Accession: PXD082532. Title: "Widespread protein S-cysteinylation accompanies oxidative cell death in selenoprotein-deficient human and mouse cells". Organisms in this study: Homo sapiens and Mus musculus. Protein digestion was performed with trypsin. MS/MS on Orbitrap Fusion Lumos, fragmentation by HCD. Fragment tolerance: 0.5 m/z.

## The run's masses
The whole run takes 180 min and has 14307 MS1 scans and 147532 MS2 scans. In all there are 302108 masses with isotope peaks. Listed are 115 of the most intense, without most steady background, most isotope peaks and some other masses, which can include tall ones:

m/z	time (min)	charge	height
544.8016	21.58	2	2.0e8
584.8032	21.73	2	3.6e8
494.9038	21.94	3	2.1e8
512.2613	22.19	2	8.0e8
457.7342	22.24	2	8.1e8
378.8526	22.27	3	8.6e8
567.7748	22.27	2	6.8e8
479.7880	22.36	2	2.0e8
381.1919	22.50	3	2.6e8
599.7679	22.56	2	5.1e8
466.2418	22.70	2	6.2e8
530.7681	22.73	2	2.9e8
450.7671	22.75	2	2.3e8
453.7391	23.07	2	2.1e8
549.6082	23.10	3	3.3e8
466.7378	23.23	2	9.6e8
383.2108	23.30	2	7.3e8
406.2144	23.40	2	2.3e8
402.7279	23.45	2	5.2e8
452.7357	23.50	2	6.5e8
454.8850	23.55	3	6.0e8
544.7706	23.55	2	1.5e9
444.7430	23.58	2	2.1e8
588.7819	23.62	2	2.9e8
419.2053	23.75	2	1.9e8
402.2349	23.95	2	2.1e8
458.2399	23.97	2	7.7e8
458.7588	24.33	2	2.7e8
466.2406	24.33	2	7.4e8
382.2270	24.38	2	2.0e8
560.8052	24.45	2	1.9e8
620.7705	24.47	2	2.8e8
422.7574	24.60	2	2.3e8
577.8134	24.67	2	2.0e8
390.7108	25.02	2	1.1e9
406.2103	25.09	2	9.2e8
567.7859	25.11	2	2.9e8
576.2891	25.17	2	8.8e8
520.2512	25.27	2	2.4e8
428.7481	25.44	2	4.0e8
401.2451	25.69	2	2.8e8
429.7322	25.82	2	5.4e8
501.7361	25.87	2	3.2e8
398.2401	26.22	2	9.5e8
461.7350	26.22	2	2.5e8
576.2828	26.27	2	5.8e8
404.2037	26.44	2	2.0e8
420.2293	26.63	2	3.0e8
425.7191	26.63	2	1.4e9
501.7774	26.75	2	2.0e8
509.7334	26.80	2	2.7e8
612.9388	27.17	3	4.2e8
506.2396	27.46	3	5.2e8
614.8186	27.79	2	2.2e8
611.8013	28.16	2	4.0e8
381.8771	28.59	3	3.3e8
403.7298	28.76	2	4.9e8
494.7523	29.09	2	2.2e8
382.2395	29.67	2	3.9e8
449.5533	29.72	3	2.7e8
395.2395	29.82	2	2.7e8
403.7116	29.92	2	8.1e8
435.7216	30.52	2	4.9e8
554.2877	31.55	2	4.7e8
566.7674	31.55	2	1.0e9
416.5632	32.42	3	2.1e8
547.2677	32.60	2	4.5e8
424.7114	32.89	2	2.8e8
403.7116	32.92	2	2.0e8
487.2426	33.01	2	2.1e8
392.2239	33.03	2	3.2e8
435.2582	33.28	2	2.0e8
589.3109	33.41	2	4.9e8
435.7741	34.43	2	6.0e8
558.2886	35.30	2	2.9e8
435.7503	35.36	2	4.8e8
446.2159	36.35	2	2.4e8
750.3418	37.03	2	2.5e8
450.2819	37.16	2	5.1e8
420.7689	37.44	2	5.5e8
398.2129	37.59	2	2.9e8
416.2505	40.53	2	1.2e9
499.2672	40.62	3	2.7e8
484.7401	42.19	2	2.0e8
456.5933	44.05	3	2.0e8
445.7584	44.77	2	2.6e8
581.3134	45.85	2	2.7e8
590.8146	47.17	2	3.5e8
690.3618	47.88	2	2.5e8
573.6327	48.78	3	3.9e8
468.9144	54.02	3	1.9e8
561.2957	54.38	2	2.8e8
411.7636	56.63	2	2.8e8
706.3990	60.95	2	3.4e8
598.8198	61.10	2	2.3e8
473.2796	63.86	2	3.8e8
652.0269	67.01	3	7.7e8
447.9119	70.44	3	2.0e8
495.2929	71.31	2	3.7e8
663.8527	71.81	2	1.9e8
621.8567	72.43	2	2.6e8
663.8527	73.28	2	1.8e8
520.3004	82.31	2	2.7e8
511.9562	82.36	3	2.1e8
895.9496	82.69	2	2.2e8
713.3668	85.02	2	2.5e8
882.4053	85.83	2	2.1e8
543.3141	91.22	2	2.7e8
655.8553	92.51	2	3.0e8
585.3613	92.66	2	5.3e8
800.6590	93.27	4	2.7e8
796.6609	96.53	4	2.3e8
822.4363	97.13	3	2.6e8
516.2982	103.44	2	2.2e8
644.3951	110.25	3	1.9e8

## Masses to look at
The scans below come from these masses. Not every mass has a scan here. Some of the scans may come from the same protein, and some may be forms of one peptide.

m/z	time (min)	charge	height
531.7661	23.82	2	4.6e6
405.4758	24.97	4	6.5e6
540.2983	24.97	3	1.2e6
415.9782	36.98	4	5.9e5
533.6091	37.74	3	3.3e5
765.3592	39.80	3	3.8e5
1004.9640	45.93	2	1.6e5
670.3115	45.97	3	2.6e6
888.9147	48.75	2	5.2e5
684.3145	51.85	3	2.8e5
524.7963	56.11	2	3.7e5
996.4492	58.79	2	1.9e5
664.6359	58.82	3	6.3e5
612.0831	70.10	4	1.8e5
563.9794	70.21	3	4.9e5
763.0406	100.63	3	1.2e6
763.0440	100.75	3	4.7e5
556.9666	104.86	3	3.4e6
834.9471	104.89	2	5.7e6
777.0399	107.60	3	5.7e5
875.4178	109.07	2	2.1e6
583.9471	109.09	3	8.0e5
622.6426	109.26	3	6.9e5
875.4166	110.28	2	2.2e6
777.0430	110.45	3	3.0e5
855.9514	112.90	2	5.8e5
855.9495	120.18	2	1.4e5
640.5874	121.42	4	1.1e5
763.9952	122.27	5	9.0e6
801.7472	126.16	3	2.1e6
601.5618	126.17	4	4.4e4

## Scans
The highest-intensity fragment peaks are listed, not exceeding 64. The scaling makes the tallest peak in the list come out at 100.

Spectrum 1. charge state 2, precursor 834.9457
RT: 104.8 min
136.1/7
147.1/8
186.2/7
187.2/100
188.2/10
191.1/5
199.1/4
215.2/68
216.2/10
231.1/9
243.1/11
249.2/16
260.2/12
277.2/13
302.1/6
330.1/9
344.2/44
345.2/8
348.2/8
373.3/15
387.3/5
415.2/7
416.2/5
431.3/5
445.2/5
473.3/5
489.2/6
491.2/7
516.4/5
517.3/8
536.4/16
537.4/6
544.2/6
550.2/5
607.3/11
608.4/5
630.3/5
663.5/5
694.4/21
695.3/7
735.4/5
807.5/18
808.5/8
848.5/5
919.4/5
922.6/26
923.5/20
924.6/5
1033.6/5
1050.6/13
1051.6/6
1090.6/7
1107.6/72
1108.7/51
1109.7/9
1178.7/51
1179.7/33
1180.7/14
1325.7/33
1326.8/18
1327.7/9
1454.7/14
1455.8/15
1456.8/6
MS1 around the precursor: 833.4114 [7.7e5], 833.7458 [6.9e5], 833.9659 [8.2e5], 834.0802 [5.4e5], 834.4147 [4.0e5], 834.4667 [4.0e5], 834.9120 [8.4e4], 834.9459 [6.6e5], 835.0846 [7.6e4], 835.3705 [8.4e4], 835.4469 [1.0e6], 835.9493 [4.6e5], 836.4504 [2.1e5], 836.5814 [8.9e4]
Best hit: TLEFAGQDLSAYLLK - 99%
Source protein: Actin-like protein 8 (ACTL8, Q9H568, Homo sapiens)
Marked peaks:
ion	m/z
imm. Y	136.1
y1	147.1
a2	187.2
b2	215.2
y2-17	243.1
y2	260.2
b3	344.2
y3	373.3
b4-18	473.3
b4	491.2
y4	536.4
y4 M+1	537.4
b5-18	544.2
y5	607.3
y5 M+1	608.4
y12^2	663.5
y6	694.4
y6 M+1	695.3
y7	807.5
y7 M+1	808.5
y8	922.6
y9-17	1033.6
y9	1050.6
y9 M+1	1051.6
y10-17	1090.6
y10	1107.6
y10 M+1	1108.7
y11	1178.7
y11 M+1	1179.7
y12	1325.7
y12 M+1	1326.8
y13	1454.7
y13 M+1	1455.8

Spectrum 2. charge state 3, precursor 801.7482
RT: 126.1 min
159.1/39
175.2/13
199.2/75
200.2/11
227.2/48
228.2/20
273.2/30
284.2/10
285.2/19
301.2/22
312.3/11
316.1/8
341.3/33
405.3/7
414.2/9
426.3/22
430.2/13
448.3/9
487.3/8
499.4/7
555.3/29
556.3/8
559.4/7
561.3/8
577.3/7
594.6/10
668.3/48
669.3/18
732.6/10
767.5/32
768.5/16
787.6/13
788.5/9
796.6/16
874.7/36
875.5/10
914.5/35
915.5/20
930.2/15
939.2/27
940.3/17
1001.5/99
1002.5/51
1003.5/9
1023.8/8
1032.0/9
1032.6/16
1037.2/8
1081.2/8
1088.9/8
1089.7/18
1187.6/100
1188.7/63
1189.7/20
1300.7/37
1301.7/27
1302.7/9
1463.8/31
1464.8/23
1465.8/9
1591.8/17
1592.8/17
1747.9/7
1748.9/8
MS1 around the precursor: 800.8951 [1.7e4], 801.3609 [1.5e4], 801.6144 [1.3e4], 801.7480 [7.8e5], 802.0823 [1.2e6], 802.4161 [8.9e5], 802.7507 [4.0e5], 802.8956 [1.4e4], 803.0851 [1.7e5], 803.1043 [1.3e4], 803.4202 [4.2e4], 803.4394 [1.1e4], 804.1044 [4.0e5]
Best hit: ILNWEGVQYLWSFVLENHR - 99%
Source protein: Actin-like protein 8 (ACTL8, Q9H568, Homo sapiens)
Marked peaks:
ion	m/z
imm. W	159.1
y1	175.2
a2	199.2
b2	227.2
y2	312.3
b3	341.3
y3	426.3
a4	499.4
y4	555.3
y4 M+1	556.3
y9^2	594.6
y5	668.3
y5 M+1	669.3
y11^2	732.6
y6	767.5
y6 M+1	768.5
y12-18^2	787.6
y12^2	796.6
y14^2	874.7
y7	914.5
y7 M+1	915.5
y15-18^2	930.2
y15^2	939.2
y8	1001.5
y8 M+1	1002.5
y16^2	1032.0
y17^2	1088.9
y9	1187.6
y9 M+1	1188.7
y10	1300.7
y10 M+1	1301.7
y11	1463.8
y11 M+1	1464.8
y12	1591.8
y12 M+1	1592.8
y14	1747.9
y14 M+1	1748.9

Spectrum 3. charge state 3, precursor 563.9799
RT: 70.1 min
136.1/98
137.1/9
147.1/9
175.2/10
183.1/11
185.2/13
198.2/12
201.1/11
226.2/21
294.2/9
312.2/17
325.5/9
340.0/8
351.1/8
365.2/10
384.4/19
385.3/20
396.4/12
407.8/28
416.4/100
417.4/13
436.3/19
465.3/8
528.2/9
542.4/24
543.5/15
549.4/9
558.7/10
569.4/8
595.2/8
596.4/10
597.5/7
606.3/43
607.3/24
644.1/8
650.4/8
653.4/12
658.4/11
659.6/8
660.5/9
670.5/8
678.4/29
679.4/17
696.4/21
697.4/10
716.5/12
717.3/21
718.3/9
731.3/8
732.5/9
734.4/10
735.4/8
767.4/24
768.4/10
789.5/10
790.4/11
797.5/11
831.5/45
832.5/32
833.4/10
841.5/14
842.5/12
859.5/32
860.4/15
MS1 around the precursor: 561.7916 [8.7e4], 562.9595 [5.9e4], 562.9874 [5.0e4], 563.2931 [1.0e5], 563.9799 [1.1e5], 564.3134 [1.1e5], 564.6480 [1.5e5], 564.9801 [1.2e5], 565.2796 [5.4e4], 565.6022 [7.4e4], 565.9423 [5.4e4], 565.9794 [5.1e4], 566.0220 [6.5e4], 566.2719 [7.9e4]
Best hit: [+42.0106]-KLTPITYPQGLAM[+15.9949]AK - 75%
Source protein: Ras-related C3 botulinum toxin substrate 1 (RAC1, P63000, Homo sapiens), if the peptide is right
Marked peaks:
ion	m/z
imm. Y	136.1
y1	147.1
y3^2	183.1
y2-17	201.1
y3	365.2
b3	385.3
y8^2	416.4
y4	436.3
b4-17	465.3
y5	549.4
y6	606.3
y12^2	653.4
b6-18	678.4
b6	696.4
b6 M+1	697.4
y7	734.4
y8	831.5
b7-18	841.5
b7	859.5
b7 M+1	860.4

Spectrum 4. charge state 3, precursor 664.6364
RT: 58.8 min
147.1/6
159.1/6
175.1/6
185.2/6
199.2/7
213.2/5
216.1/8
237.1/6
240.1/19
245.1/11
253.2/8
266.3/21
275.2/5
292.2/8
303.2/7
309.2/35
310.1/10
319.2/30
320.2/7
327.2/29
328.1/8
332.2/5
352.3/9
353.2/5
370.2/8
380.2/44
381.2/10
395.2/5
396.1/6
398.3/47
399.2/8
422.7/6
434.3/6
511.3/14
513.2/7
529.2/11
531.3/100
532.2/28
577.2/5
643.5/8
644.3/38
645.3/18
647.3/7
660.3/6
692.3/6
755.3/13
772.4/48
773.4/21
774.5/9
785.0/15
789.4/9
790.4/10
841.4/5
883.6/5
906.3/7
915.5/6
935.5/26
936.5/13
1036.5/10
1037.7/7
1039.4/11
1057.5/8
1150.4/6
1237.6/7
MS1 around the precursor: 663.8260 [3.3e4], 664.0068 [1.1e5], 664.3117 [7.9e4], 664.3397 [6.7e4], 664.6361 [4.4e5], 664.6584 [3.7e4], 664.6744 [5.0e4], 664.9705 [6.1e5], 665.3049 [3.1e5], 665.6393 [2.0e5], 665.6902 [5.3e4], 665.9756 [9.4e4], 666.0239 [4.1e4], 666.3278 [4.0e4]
Best hit: [-17.0265]-QQSALDESNTYQLPDGSR - 99%
Source protein: Actin-like protein 8 (ACTL8, Q9H568, Homo sapiens)
Marked peaks:
ion	m/z
y1	175.1
b2	240.1
y2-17	245.1
y5^2	266.3
b3-18	309.2
y3	319.2
b3	327.2
a4	370.2
b4-18	380.2
b4	398.3
b4 M+1	399.2
y4	434.3
b5	511.3
y5-18	513.2
b10^2	529.2
y5	531.3
y5 M+1	532.2
y6	644.3
y6 M+1	645.3
b7	755.3
y7	772.4
y7 M+1	773.4
y8	935.5
y8 M+1	936.5
y9	1036.5
y9 M+1	1037.7
b10-18	1039.4
b10	1057.5
y10	1150.4
y11	1237.6

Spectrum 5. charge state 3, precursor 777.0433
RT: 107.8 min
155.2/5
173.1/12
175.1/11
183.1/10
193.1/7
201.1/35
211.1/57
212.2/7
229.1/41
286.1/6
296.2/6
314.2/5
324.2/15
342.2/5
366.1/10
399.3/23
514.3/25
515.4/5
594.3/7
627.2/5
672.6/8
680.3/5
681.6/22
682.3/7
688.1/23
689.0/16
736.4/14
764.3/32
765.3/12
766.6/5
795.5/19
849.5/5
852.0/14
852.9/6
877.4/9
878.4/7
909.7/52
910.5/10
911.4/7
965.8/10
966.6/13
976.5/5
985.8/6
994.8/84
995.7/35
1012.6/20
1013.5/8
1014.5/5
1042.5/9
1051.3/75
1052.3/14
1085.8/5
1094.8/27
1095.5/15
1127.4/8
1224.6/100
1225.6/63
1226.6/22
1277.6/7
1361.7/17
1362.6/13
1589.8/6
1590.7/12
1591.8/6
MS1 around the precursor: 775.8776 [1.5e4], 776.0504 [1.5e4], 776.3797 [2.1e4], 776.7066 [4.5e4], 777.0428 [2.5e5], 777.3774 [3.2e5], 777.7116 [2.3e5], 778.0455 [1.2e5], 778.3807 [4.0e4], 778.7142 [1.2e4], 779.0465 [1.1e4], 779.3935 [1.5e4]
Best hit: [+42.0106]-VSLGIDIC[+125.0477]HPDTFSYPIER - 90%
Source protein: Actin-like protein 8 (ACTL8, Q9H568, Homo sapiens)
Marked peaks:
ion	m/z
y1	175.1
a2	201.1
b2-18	211.1
b2	229.1
y2-18	286.1
a3	314.2
b3-18	324.2
b3	342.2
b4	399.3
y4	514.3
y4 M+1	515.4
y11-18^2	672.6
y11^2	681.6
y6	764.3
y6 M+1	765.3
y12^2	795.5
y13^2	852.0
y14^2	909.7
y15^2	965.8
y16^2	994.8
y8	1012.6
y17-17^2 or y17-18^2	1042.5
y17^2	1051.3
y18^2	1094.8
y9	1127.4
y10	1224.6
y10 M+1	1225.6
y11	1361.7
y11 M+1	1362.6
y12	1589.8

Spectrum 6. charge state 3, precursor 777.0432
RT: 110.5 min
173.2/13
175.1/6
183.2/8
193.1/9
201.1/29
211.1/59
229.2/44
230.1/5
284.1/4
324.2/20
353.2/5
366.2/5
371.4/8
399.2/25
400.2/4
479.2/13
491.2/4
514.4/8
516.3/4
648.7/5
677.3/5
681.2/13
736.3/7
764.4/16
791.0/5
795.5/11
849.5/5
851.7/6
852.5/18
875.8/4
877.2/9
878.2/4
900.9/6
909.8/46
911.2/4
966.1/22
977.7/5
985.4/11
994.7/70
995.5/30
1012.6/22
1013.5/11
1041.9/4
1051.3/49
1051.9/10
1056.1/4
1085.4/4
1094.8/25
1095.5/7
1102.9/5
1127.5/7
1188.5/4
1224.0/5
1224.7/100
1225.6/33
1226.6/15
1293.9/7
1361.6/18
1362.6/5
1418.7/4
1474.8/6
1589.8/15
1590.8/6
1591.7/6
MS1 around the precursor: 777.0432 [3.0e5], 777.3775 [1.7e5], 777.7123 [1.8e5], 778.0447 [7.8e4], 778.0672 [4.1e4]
Same precursor as scan 5, but 3 min later. Recurring here: that scan's y11^2, y12, y12^2, y14^2, y15^2, y16^2, y17^2 and y18^2.
Best hit: [+42.0106]-VSLGIDIC[+125.0477]HPDTFSYPIER - 85%
Source protein: Actin-like protein 8 (ACTL8, Q9H568, Homo sapiens)
Marked peaks:
ion	m/z
y1	175.1
a2	201.1
b2-18	211.1
b2	229.2
b3-18	324.2
b4	399.2
y4	514.4
y5	677.3
y11^2	681.2
y6	764.4
y12^2	795.5
y14^2	909.8
y15^2	966.1
y16-18^2	985.4
y16^2	994.7
y8	1012.6
y17^2	1051.3
y18^2	1094.8
y9	1127.5
y10	1224.7
y10 M+1	1225.6
y11	1361.6
y11 M+1	1362.6
b12	1418.7
y12	1589.8
y12 M+1	1590.8

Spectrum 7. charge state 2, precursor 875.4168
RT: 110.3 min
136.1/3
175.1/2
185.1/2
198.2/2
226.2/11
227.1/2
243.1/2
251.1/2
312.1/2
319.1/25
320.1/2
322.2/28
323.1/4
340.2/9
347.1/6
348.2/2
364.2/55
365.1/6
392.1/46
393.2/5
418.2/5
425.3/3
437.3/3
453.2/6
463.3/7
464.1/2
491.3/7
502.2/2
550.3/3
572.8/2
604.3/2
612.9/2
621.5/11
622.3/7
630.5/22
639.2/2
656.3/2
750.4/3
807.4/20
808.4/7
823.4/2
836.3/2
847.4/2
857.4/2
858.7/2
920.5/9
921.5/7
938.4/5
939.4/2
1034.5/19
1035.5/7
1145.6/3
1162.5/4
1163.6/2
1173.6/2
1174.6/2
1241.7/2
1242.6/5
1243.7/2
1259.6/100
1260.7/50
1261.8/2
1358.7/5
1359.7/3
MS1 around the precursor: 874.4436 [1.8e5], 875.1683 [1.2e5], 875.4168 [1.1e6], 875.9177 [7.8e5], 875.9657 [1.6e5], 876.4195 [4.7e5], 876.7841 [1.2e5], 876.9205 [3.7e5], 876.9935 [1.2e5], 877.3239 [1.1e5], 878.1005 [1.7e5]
Best hit: C[+125.0477]YVPQNLGEALDFR - 99%
Source protein: Actin-like protein 8 (ACTL8, Q9H568, Homo sapiens)
Marked peaks:
ion	m/z
imm. Y	136.1
y1	175.1
y2	322.2
a2	364.2
b2	392.1
b2 M+1	393.2
y3	437.3
a3	463.3
b3	491.3
y4	550.3
y5 or y11-18^2	621.5
y11^2	630.5
y6	750.4
y7	807.4
y7 M+1	808.4
y8	920.5
y9	1034.5
y9 M+1	1035.5
y10-17	1145.6
y10	1162.5
y10 M+1	1163.6
y11-17	1242.6
y11-17 M+1	1243.7
y11	1259.6
y11 M+1	1260.7
y12	1358.7
y12 M+1	1359.7

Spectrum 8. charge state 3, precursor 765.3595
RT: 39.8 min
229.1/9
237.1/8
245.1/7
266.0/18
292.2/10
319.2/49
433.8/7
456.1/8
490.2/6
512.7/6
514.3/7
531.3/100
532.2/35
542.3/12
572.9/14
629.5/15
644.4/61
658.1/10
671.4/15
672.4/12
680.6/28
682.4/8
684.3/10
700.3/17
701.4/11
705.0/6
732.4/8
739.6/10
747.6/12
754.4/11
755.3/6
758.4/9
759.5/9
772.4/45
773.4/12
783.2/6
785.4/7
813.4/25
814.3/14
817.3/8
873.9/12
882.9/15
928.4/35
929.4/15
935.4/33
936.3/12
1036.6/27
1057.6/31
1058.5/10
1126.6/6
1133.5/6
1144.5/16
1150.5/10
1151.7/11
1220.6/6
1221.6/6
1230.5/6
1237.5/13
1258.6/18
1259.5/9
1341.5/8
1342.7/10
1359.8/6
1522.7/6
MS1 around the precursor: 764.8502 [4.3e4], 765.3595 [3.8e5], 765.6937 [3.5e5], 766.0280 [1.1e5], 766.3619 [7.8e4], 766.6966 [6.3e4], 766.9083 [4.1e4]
Compared with scan 4, the neutral mass is about 302.17 Da heavier. Recurring here: scan 4's y5, y5^2, y6, y7, y8, y9, y10 and y11. Moved by the same mass: that scan's b2 to 542.3 (b4 here), b3 to 629.5 (b5 here), b4 to 700.3 (b6 here), b5 to 813.4 (b7 here), b7 to 1057.6 (b9 here).
Best hit: ERQQSALDESNTYQLPDGSR - 99%
Source protein: Actin-like protein 8 (ACTL8, Q9H568, Homo sapiens)
Marked peaks:
ion	m/z
y2-17	245.1
y5^2	266.0
y3	319.2
y5	531.3
y5 M+1	532.2
b4	542.3
b10^2	572.9
b5	629.5
y6	644.4
b12-18^2	671.4
b12^2	680.6
b6-18	682.4
y12^2	684.3
b6	700.3
y13-18^2	732.4
y7-18	754.4
y7-18 M+1	755.3
y7	772.4
y7 M+1	773.4
a7	785.4
b7	813.4
b7 M+1	814.3
b14-17^2 or b14-18^2	817.3
b15-17^2 or b15-18^2	873.9
b15^2	882.9
b8	928.4
b8 M+1	929.4
y8	935.4
y8 M+1	936.3
y9	1036.6
b9	1057.6
b9 M+1	1058.5
b10-18	1126.6
y10-17	1133.5
b10	1144.5
y10	1150.5
y11-17	1220.6
y11	1237.5
b11	1258.6
b11 M+1	1259.5
b12	1359.8
b13	1522.7

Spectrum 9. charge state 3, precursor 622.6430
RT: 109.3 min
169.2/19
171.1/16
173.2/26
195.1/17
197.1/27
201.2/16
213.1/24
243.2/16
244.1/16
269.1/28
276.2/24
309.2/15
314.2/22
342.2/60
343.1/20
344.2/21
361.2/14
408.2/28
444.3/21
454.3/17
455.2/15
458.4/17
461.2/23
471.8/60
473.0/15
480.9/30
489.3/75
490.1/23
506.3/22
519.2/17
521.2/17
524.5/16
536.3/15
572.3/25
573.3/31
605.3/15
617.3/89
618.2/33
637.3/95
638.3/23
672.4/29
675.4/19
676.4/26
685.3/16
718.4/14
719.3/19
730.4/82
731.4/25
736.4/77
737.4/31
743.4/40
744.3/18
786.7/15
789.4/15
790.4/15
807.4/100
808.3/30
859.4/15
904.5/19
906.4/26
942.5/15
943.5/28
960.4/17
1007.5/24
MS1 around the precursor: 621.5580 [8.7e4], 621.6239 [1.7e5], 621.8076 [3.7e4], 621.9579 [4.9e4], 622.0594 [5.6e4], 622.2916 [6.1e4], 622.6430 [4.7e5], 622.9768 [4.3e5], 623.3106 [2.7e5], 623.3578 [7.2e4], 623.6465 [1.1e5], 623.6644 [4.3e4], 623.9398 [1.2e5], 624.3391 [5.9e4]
Best hit: C[+125.0477]LFQLETVAVTQM[+15.9949]NK - 99%
Source protein: Actin-like protein 8 (ACTL8, Q9H568, Homo sapiens)
Marked peaks:
ion	m/z
a1	201.2
a2	314.2
b2	342.2
y3	408.2
a3	461.2
b7-18^2	471.8
b7^2	480.9
b3	489.3
b3 M+1	490.1
y4-17	519.2
y4	536.3
b4	617.3
b4 M+1	618.2
y5	637.3
y5 M+1	638.3
y6-18	718.4
y6-17	719.3
b5	730.4
b5 M+1	731.4
y6	736.4
y6 M+1	737.4
y7	807.4
y7 M+1	808.3
b6	859.4
y8	906.4
b7-18	942.5
b7	960.4
y9	1007.5

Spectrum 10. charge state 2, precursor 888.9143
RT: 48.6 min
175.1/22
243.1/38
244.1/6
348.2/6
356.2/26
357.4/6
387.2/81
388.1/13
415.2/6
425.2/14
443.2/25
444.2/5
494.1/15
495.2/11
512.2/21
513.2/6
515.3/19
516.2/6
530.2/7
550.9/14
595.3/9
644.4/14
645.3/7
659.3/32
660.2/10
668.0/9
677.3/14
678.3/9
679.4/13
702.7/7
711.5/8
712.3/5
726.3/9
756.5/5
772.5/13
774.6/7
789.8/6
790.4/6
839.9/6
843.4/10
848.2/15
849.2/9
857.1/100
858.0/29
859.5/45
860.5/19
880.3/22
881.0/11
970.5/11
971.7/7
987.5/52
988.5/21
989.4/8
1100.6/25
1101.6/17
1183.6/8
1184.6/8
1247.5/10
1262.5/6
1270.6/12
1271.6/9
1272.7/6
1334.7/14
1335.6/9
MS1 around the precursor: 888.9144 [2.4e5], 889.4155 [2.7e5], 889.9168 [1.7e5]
Best hit: no reliable match

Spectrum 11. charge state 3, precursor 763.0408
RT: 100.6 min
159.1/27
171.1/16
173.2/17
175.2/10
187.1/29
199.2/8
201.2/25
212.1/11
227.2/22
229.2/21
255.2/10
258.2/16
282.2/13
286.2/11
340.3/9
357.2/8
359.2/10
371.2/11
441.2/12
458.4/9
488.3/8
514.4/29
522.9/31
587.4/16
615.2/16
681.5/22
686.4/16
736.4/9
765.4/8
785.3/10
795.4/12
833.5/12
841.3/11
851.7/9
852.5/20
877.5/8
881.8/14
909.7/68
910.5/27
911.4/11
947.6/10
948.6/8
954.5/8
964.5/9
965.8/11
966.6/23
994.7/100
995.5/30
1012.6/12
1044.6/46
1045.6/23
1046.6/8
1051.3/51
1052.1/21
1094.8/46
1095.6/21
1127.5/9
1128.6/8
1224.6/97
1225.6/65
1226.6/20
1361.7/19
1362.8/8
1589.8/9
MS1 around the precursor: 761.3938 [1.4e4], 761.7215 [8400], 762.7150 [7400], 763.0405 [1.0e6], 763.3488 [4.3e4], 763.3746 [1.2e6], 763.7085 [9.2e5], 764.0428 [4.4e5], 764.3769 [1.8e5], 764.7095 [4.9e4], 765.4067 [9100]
Relative to scan 6, this peptide measures about 42.01 Da lighter. Recurring here: scan 6's y11, y11^2, y12, y12^2, y14^2, y16^2, y17^2 and y18^2. Moved by the same mass: that scan's b2 to 187.1, b4 to 357.2.
Best hit: VSLGIDIC[+125.0477]HPDTFSYPIER - 99%
Source protein: Actin-like protein 8 (ACTL8, Q9H568, Homo sapiens)
Marked peaks:
ion	m/z
a2	159.1
y1	175.2
b2	187.1
b3-18	282.2
y2-18	286.2
b4	357.2
y4	514.4
y11^2	681.5
y12^2	795.4
y13^2	851.7
y14^2	909.7
y16^2	994.7
y8	1012.6
y17^2	1051.3
y18^2	1094.8
y9	1127.5
y10	1224.6
y10 M+1	1225.6
y11	1361.7
y11 M+1	1362.8
y12	1589.8

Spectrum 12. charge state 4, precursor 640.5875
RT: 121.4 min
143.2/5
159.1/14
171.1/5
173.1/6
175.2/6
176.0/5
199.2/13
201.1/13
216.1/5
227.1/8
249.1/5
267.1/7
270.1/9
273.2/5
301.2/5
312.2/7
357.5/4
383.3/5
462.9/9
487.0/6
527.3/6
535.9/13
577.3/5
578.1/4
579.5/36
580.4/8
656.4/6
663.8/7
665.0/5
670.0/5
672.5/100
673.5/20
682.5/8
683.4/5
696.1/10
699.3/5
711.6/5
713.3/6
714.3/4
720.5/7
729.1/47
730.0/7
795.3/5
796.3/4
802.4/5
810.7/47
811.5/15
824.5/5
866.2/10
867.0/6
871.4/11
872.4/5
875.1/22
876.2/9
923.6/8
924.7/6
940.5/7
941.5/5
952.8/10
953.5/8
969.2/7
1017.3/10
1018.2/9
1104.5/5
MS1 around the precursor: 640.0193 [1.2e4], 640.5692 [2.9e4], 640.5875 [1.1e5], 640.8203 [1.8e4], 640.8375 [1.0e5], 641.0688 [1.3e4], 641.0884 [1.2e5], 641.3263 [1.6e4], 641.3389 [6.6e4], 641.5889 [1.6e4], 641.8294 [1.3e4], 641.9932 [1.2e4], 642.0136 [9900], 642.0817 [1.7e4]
Relative to scan 2, the neutral mass is about 156.10 Da heavier. Shared peaks include scan 2's b2 and y1. Shifted by that mass, divided by the ion's charge: scan 2's y5 to 824.5 (y6 here), y9^2 to 672.5 (y10^2 here), y11^2 to 810.7 (y12^2 here), y14^2 to 952.8 (y15^2 here), y15^2 to 1017.3 (y16^2 here).
Best hit: ILNWEGVQYLWSFVLENHRR - 99%
Source protein: Actin-like protein 8 (ACTL8, Q9H568, Homo sapiens)
Marked peaks:
ion	m/z
imm. W	159.1
y1	175.2
a2	199.2
b2	227.1
b4	527.3
y8^2	535.9
y9^2	579.5
b5	656.4
y10^2	672.5
b6	713.3
y11^2	729.1
y12^2	810.7
y6	824.5
b8	940.5
b8 M+1	941.5
y15^2	952.8
y16^2	1017.3

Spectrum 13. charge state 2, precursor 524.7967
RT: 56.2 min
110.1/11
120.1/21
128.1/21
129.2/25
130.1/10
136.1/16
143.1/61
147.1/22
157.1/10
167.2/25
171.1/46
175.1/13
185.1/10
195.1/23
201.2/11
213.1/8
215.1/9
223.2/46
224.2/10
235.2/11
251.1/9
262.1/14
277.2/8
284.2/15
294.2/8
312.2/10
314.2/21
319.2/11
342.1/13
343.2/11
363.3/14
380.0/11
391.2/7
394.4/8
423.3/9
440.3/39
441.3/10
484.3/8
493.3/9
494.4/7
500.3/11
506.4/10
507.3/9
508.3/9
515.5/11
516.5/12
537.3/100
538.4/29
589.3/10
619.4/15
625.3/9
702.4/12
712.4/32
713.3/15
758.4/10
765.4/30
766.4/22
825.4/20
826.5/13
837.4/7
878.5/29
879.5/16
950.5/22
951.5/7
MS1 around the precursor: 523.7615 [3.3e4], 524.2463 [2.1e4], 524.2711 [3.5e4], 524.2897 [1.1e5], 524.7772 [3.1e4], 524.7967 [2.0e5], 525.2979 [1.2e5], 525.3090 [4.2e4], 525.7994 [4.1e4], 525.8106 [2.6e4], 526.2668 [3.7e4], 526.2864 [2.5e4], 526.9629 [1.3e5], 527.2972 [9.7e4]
Best hit: AVLC[+125.0477]PPPVK - 99%
Source protein: Ras-related C3 botulinum toxin substrate 1 (RAC1, P63000, Homo sapiens) (or a close relative)
Marked peaks:
ion	m/z
y1-18	129.2
a2	143.1
y1	147.1
b2	171.1
b3	284.2
y4-17	423.3
y4	440.3
y4 M+1	441.3
a4	484.3
y5	537.3
y5 M+1	538.4
y6	765.4
y7	878.5
y7 M+1	879.5

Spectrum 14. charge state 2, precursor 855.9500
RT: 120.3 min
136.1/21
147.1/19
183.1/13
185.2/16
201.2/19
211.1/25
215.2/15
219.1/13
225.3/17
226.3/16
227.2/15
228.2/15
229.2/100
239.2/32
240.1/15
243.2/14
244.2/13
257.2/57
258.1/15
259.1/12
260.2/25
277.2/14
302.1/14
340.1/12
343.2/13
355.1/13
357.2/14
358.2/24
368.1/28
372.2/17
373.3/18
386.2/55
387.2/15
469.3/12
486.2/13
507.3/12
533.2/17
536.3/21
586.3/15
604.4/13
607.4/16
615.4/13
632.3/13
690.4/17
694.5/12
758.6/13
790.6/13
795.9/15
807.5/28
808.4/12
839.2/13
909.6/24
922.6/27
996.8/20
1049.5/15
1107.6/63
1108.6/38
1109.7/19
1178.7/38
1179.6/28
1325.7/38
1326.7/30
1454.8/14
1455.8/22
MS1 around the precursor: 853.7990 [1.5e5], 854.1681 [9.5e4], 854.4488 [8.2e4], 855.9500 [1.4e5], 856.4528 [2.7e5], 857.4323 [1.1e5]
Relative to scan 1, the neutral mass is about 42.01 Da heavier. Recurring here: scan 1's y5, y6, y7, y8, y10, y11, y12 and y13. Shifted by that mass: that scan's b2 to 257.2, b3 to 386.2, b4 to 533.2.
Best hit: [+42.0106]-TLEFAGQDLSAYLLK - 75%
Source protein: Actin-like protein 8 (ACTL8, Q9H568, Homo sapiens), if the peptide is right
Marked peaks:
ion	m/z
imm. Y	136.1
y1	147.1
a2	229.2
b2-18	239.2
y2-17	243.2
b2	257.2
y2	260.2
a3	358.2
b3-18	368.1
y3	373.3
b3	386.2
b3 M+1	387.2
b4	533.2
y4	536.3
b5-18	586.3
b5	604.4
y5	607.4
y6	694.5
y7	807.5
y7 M+1	808.4
y8	922.6
y10	1107.6
y10 M+1	1108.6
y11	1178.7
y11 M+1	1179.6
y12	1325.7
y12 M+1	1326.7
y13	1454.8

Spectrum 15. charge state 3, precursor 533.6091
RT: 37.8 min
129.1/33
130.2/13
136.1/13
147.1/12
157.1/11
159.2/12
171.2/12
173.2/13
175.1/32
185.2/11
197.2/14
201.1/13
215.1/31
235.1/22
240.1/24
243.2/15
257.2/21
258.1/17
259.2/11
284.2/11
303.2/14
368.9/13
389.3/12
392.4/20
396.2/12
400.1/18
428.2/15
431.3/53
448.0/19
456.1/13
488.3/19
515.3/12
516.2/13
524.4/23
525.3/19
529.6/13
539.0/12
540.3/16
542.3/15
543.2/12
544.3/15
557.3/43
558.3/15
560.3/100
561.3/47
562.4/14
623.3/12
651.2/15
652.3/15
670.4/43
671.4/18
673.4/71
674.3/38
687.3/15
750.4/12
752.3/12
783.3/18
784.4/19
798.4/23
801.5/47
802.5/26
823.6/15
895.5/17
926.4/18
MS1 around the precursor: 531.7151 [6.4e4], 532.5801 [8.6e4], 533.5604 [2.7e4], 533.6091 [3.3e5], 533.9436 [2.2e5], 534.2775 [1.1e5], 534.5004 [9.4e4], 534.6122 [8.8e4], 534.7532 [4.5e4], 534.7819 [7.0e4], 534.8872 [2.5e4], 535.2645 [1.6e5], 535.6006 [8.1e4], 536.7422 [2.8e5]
Best hit: no peptide assigned

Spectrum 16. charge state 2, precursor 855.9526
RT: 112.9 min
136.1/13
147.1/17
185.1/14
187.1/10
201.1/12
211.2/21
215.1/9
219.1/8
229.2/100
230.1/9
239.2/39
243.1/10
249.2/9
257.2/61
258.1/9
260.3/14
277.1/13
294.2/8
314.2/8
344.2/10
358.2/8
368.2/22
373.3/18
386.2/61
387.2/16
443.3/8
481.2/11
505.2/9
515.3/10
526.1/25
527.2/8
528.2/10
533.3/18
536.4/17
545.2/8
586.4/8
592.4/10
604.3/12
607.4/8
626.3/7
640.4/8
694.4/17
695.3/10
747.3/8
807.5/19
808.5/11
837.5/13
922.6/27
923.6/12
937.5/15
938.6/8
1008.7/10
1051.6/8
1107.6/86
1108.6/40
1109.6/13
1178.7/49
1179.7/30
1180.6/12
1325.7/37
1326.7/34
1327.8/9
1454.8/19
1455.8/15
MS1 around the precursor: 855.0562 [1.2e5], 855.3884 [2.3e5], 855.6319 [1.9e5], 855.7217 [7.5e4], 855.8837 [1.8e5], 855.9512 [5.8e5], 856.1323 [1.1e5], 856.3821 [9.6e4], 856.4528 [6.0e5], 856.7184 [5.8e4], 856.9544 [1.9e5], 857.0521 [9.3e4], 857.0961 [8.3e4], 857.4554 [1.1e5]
Against scan 1, the neutral mass is about 42.01 Da heavier. Recurring here: scan 1's y5, y6, y7, y8, y10, y11, y12 and y13. Moved by the same mass: that scan's b2 to 257.2, b3 to 386.2, b4 to 533.3.
Best hit: [+42.0106]-TLEFAGQDLSAYLLK - 80%
Source protein: Actin-like protein 8 (ACTL8, Q9H568, Homo sapiens), if the peptide is right
Marked peaks:
ion	m/z
imm. Y	136.1
y1	147.1
a2	229.2
b2-18	239.2
y2-17	243.1
b2	257.2
y2	260.3
a3	358.2
b3-18	368.2
y3	373.3
b3	386.2
b3 M+1	387.2
a4	505.2
b4-18	515.3
b4	533.3
y4	536.4
y10-18^2	545.2
b5-18	586.4
b5	604.3
y5	607.4
y6	694.4
y7	807.5
y7 M+1	808.5
y8	922.6
y8 M+1	923.6
y10	1107.6
y10 M+1	1108.6
y11	1178.7
y11 M+1	1179.7
y12	1325.7
y12 M+1	1326.7
y13	1454.8
y13 M+1	1455.8

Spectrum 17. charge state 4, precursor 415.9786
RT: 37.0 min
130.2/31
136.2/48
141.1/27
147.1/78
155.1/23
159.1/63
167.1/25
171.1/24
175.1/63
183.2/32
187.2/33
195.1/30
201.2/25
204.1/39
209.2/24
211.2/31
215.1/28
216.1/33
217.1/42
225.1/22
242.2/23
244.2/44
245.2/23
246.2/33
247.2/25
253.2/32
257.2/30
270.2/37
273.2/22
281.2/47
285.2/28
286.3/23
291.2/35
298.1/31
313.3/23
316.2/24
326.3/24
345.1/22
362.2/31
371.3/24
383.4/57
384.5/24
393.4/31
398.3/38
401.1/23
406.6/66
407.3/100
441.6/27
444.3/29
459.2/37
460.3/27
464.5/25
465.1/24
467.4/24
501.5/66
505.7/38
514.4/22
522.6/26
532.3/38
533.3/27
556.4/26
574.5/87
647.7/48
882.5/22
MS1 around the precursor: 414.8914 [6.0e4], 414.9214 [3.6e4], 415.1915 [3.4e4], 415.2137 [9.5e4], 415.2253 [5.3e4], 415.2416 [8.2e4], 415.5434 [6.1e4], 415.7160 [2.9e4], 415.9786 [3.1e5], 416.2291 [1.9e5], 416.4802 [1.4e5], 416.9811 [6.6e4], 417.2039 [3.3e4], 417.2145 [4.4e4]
Best hit: [+42.0106]-VQPFHQGRPLPASGK - 85%
Source protein: Actin-like protein 8 (ACTL8, Q9H568, Homo sapiens)
Marked peaks:
ion	m/z
y1	147.1
y2	204.1
a2	242.2
b2	270.2
y3	291.2
b5^2 or y7-18^2	326.3
y4-17	345.1
y4	362.2
y11^3	383.4
y5	459.2
y10^2 or b14^3	505.7
b4	514.4
y11^2	574.5
y12^2	647.7
y9	882.5

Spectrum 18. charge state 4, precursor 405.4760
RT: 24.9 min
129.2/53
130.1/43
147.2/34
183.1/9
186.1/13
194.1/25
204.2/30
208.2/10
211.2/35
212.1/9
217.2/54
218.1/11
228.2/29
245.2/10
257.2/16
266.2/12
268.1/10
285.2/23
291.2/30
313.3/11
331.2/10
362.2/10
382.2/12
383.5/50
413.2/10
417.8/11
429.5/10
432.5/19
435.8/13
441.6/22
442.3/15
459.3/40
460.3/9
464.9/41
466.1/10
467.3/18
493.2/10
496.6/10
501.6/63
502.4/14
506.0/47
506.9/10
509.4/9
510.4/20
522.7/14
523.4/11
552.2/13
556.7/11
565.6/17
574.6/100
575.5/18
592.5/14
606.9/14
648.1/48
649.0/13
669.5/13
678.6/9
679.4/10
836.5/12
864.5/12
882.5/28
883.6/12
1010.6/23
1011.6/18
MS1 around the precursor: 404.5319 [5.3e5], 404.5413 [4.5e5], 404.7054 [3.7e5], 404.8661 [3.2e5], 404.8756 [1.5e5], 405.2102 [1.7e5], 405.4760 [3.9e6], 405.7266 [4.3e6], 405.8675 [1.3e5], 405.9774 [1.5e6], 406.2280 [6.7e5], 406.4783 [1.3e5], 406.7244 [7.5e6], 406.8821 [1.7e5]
Relative to scan 17, the neutral mass is about 42.01 Da lighter. The peaks in common include that scan's y2, y3, y4, y5, y9, y11^2, y11^3 and y12^2. Shifted by that mass: scan 17's b2 to 228.2.
Best hit: VQPFHQGRPLPASGK - 99%
Source protein: Actin-like protein 8 (ACTL8, Q9H568, Homo sapiens)
Marked peaks:
ion	m/z
y1-18	129.2
y1	147.2
y2-18	186.1
y2	204.2
b2	228.2
y3	291.2
y4	362.2
y11^3	383.5
y8^2	413.2
y5	459.3
y5 M+1	460.3
y13^3	464.9
y10^2	506.0
y11^2	574.6
y12^2	648.1
y7	669.5
y9	882.5
y9 M+1	883.6
y10	1010.6
y10 M+1	1011.6

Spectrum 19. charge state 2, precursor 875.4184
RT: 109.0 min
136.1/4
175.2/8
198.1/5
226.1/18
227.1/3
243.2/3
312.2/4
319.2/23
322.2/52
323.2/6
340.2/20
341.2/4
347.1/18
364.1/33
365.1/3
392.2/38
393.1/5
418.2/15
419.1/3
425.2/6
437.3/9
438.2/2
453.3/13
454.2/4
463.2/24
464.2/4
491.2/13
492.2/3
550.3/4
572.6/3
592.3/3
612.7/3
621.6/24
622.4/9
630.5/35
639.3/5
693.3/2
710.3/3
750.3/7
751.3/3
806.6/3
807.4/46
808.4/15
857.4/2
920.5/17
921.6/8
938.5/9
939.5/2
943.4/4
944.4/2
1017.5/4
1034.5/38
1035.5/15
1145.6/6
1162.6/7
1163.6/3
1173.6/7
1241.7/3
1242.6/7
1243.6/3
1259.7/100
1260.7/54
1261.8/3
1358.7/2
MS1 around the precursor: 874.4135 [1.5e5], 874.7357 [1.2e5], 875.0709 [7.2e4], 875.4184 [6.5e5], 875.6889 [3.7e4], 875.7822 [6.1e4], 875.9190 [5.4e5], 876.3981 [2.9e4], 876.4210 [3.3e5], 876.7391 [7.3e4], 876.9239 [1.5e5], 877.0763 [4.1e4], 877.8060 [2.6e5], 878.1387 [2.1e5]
The same precursor as scan 7. Recurring here: scan 7's y6, y7, y8, y9, y10, y11, y11^2 and y12.
Best hit: C[+125.0477]YVPQNLGEALDFR - 99%
Source protein: Actin-like protein 8 (ACTL8, Q9H568, Homo sapiens)
Marked peaks:
ion	m/z
imm. Y	136.1
y1	175.2
y2	322.2
a2	364.1
b2	392.2
b2 M+1	393.1
y3	437.3
y3 M+1	438.2
a3	463.2
b3	491.2
b3 M+1	492.2
y4	550.3
y11-18^2 or y5	621.6
y11^2	630.5
y6	750.3
y6 M+1	751.3
y7	807.4
y7 M+1	808.4
y8	920.5
y8 M+1	921.6
b7	943.4
b7 M+1	944.4
y9-17	1017.5
y9	1034.5
y9 M+1	1035.5
y10-17	1145.6
y10	1162.6
y10 M+1	1163.6
y11-18	1241.7
y11-17	1242.6
y11-17 M+1	1243.6
y11	1259.7
y11 M+1	1260.7
y12	1358.7

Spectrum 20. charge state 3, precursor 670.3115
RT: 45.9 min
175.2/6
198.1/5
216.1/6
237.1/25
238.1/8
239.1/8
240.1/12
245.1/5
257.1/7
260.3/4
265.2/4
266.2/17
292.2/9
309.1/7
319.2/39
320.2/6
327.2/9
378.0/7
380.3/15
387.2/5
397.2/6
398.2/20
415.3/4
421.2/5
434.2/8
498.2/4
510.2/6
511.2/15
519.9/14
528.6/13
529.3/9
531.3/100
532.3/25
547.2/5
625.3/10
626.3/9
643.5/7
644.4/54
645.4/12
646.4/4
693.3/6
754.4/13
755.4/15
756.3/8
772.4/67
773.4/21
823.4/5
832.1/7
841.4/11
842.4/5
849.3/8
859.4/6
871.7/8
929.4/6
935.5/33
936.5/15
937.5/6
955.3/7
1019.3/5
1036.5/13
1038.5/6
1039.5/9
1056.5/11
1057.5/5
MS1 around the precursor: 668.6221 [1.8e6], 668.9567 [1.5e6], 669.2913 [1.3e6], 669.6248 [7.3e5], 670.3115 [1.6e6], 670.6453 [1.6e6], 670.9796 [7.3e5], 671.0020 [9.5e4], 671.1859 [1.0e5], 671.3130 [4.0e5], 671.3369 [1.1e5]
Relative to scan 4, this peptide measures about 17.03 Da heavier. The peaks in common include that scan's y1, y3, y4, y5, y5^2, y6, y8 and y9. Moved by the same mass: scan 4's b2 to 257.1, b4 to 415.3.
Best hit: QQSALDESNTYQLPDGSR - 99%
Source protein: Actin-like protein 8 (ACTL8, Q9H568, Homo sapiens)
Marked peaks:
ion	m/z
y1	175.2
b2-18	239.1
b2-17	240.1
b2	257.1
y5^2	266.2
y3	319.2
b3-17	327.2
b4-18	397.2
b4-17	398.2
b4	415.3
y4	434.2
b5-17	511.2
y5	531.3
y5 M+1	532.3
b6-18	625.3
y6	644.4
y6 M+1	645.4
b7-18 or y7-18	754.4
b7-17 or y7-17	755.4
y7 or b7	772.4
b8-18	841.4
b8	859.4
y8	935.5
y8 M+1	936.5
y9	1036.5
b10-18	1056.5
b10-18 M+1	1057.5

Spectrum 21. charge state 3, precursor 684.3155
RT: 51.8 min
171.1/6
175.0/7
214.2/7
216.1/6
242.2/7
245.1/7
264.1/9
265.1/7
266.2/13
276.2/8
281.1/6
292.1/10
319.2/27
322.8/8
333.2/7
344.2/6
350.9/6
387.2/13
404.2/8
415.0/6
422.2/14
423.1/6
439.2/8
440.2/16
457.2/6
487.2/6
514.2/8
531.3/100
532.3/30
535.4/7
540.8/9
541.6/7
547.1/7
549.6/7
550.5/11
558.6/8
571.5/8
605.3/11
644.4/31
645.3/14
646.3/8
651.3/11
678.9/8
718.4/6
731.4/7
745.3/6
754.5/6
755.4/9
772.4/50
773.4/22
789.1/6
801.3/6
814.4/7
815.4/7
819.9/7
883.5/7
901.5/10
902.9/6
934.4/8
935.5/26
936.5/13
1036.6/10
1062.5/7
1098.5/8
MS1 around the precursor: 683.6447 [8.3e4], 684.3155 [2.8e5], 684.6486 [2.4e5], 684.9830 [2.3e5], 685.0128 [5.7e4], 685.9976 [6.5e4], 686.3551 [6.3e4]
Relative to scan 20, the neutral mass is about 42.01 Da heavier. Recurring here: that scan's y3, y5, y5^2, y6, y8 and y9. Shifted by that mass: scan 20's b4 to 457.2, b8 to 901.5.
Best hit: [+42.0106]-QQSALDESNTYQLPDGSR - 90%
Source protein: Actin-like protein 8 (ACTL8, Q9H568, Homo sapiens)
Marked peaks:
ion	m/z
b1	171.1
y2-17	245.1
y5^2	266.2
b2-18	281.1
y3	319.2
y6^2	322.8
y7^2	387.2
b4-18	439.2
b4-17	440.2
b4	457.2
y5-17	514.2
y5	531.3
y5 M+1	532.3
b10^2	558.6
y6	644.4
y6 M+1	645.3
y7-18	754.5
y7-17	755.4
y7	772.4
y7 M+1	773.4
b7	814.4
b8	901.5
y8	935.5
y8 M+1	936.5
y9	1036.6
b10-18	1098.5

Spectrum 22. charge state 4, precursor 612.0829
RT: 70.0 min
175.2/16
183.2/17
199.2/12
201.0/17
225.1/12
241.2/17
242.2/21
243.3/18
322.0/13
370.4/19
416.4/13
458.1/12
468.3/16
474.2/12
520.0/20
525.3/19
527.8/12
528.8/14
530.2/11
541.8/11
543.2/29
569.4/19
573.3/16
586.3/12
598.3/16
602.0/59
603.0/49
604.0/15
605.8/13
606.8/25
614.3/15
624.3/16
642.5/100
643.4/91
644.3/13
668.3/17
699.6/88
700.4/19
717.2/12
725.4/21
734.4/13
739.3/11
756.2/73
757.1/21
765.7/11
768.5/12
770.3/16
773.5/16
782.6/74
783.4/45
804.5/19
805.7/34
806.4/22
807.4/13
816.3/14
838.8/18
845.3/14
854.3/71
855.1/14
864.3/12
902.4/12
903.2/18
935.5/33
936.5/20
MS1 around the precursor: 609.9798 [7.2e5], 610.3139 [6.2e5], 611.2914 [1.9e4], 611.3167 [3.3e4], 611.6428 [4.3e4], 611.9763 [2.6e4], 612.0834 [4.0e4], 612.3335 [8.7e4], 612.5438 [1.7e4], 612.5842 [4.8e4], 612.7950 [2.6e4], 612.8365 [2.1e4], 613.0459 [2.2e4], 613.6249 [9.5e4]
Best hit: REQEVPPVIITETPLREPADR - 90%
Source protein: Actin-like protein 8 (ACTL8, Q9H568, Homo sapiens)
Marked peaks:
ion	m/z
y1	175.2
b6^2	370.4
y4	458.1
b4-18 or b9^2	525.3
b4	543.2
y16^3	602.0
b5-18	624.3
b5 or y11^2	642.5
y12^2	699.6
b6	739.3
y13^2	756.2
y14^2	805.7
y15^2	854.3
y16^2	902.4
b8	935.5
b8 M+1	936.5

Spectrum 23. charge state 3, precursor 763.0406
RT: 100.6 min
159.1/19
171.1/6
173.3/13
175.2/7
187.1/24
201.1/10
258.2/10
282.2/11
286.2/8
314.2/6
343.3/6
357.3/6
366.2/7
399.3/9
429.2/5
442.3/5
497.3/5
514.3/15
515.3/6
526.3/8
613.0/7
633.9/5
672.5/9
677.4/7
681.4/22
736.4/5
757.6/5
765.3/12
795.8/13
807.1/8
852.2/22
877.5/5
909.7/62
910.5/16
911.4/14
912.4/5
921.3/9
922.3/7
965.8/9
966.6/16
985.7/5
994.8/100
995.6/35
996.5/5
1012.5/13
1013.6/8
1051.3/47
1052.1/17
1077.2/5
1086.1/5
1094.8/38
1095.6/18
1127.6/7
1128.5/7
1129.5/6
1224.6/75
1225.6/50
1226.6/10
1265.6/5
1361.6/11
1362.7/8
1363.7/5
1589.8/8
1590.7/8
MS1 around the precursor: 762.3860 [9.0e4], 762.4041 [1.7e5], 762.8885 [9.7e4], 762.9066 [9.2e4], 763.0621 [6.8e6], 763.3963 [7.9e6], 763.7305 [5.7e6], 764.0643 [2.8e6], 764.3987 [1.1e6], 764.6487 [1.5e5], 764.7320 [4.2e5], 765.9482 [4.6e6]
The same precursor as scan 11 and at about the same time. Recurring here: scan 11's y11^2, y12, y12^2, y13^2, y14^2, y16^2, y17^2 and y18^2.
Best hit: VSLGIDIC[+125.0477]HPDTFSYPIER - 99%
Source protein: Actin-like protein 8 (ACTL8, Q9H568, Homo sapiens)
Marked peaks:
ion	m/z
a2	159.1
y1	175.2
b2	187.1
b3-18	282.2
y2-18	286.2
b4	357.3
y3-18	399.3
a5	442.3
y4-17	497.3
y4	514.3
y4 M+1	515.3
y10^2	613.0
y11-18^2	672.5
y5	677.4
y11^2	681.4
y12^2	795.8
y13^2	852.2
y14^2	909.7
y7	911.4
y7 M+1	912.4
y15^2	965.8
y16^2	994.8
y8	1012.5
y8 M+1	1013.6
y17^2	1051.3
y18^2	1094.8
y9	1127.6
y10	1224.6
y10 M+1	1225.6
y11	1361.6
y11 M+1	1362.7
y12	1589.8
y12 M+1	1590.7

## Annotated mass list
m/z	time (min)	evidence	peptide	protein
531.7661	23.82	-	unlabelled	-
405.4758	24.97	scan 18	VQPFHQGRPLPASGK	ACTL8
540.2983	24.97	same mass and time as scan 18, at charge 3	VQPFHQGRPLPASGK	ACTL8
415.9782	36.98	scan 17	[+42.0106]-VQPFHQGRPLPASGK	ACTL8
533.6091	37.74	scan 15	unlabelled	-
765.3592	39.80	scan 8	ERQQSALDESNTYQLPDGSR	ACTL8
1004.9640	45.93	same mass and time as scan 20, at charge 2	QQSALDESNTYQLPDGSR	ACTL8
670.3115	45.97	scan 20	QQSALDESNTYQLPDGSR	ACTL8
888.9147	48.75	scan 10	unlabelled	-
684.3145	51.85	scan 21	[+42.0106]-QQSALDESNTYQLPDGSR	ACTL8
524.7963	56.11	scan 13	AVLC[+125.0477]PPPVK	RAC1 (or a close relative)
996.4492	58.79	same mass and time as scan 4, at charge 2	[-17.0265]-QQSALDESNTYQLPDGSR	ACTL8
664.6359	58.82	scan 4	[-17.0265]-QQSALDESNTYQLPDGSR	ACTL8
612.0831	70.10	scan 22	REQEVPPVIITETPLREPADR	ACTL8
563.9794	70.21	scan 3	[+42.0106]-KLTPITYPQGLAM[+15.9949]AK (uncertain)	RAC1, if the peptide is right
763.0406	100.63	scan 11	VSLGIDIC[+125.0477]HPDTFSYPIER	ACTL8
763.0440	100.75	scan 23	VSLGIDIC[+125.0477]HPDTFSYPIER	ACTL8
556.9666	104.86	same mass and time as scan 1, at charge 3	TLEFAGQDLSAYLLK	ACTL8
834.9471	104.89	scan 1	TLEFAGQDLSAYLLK	ACTL8
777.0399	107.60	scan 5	[+42.0106]-VSLGIDIC[+125.0477]HPDTFSYPIER	ACTL8
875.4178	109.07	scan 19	C[+125.0477]YVPQNLGEALDFR	ACTL8
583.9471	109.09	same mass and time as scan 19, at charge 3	C[+125.0477]YVPQNLGEALDFR	ACTL8
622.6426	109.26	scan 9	C[+125.0477]LFQLETVAVTQM[+15.9949]NK	ACTL8
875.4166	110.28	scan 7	C[+125.0477]YVPQNLGEALDFR	ACTL8
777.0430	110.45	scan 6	[+42.0106]-VSLGIDIC[+125.0477]HPDTFSYPIER	ACTL8
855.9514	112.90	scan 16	[+42.0106]-TLEFAGQDLSAYLLK (uncertain)	ACTL8, if the peptide is right
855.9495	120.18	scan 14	[+42.0106]-TLEFAGQDLSAYLLK (uncertain)	ACTL8, if the peptide is right
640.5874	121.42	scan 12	ILNWEGVQYLWSFVLENHRR	ACTL8
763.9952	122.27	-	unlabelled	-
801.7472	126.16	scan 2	ILNWEGVQYLWSFVLENHR	ACTL8
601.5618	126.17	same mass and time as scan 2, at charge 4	ILNWEGVQYLWSFVLENHR	ACTL8

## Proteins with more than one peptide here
- Scans 1, 2, 4, 5, 6, 7, 8, 9, 11, 12, 17, 18, 19, 20, 21, 22 and 23: 10 peptides of Actin-like protein 8 (ACTL8, Q9H568, Homo sapiens). These scans cover residues 51-69, 72-111, 157-186 and 197-245 of its 366 residues. Scans 14 and 16 may belong here too.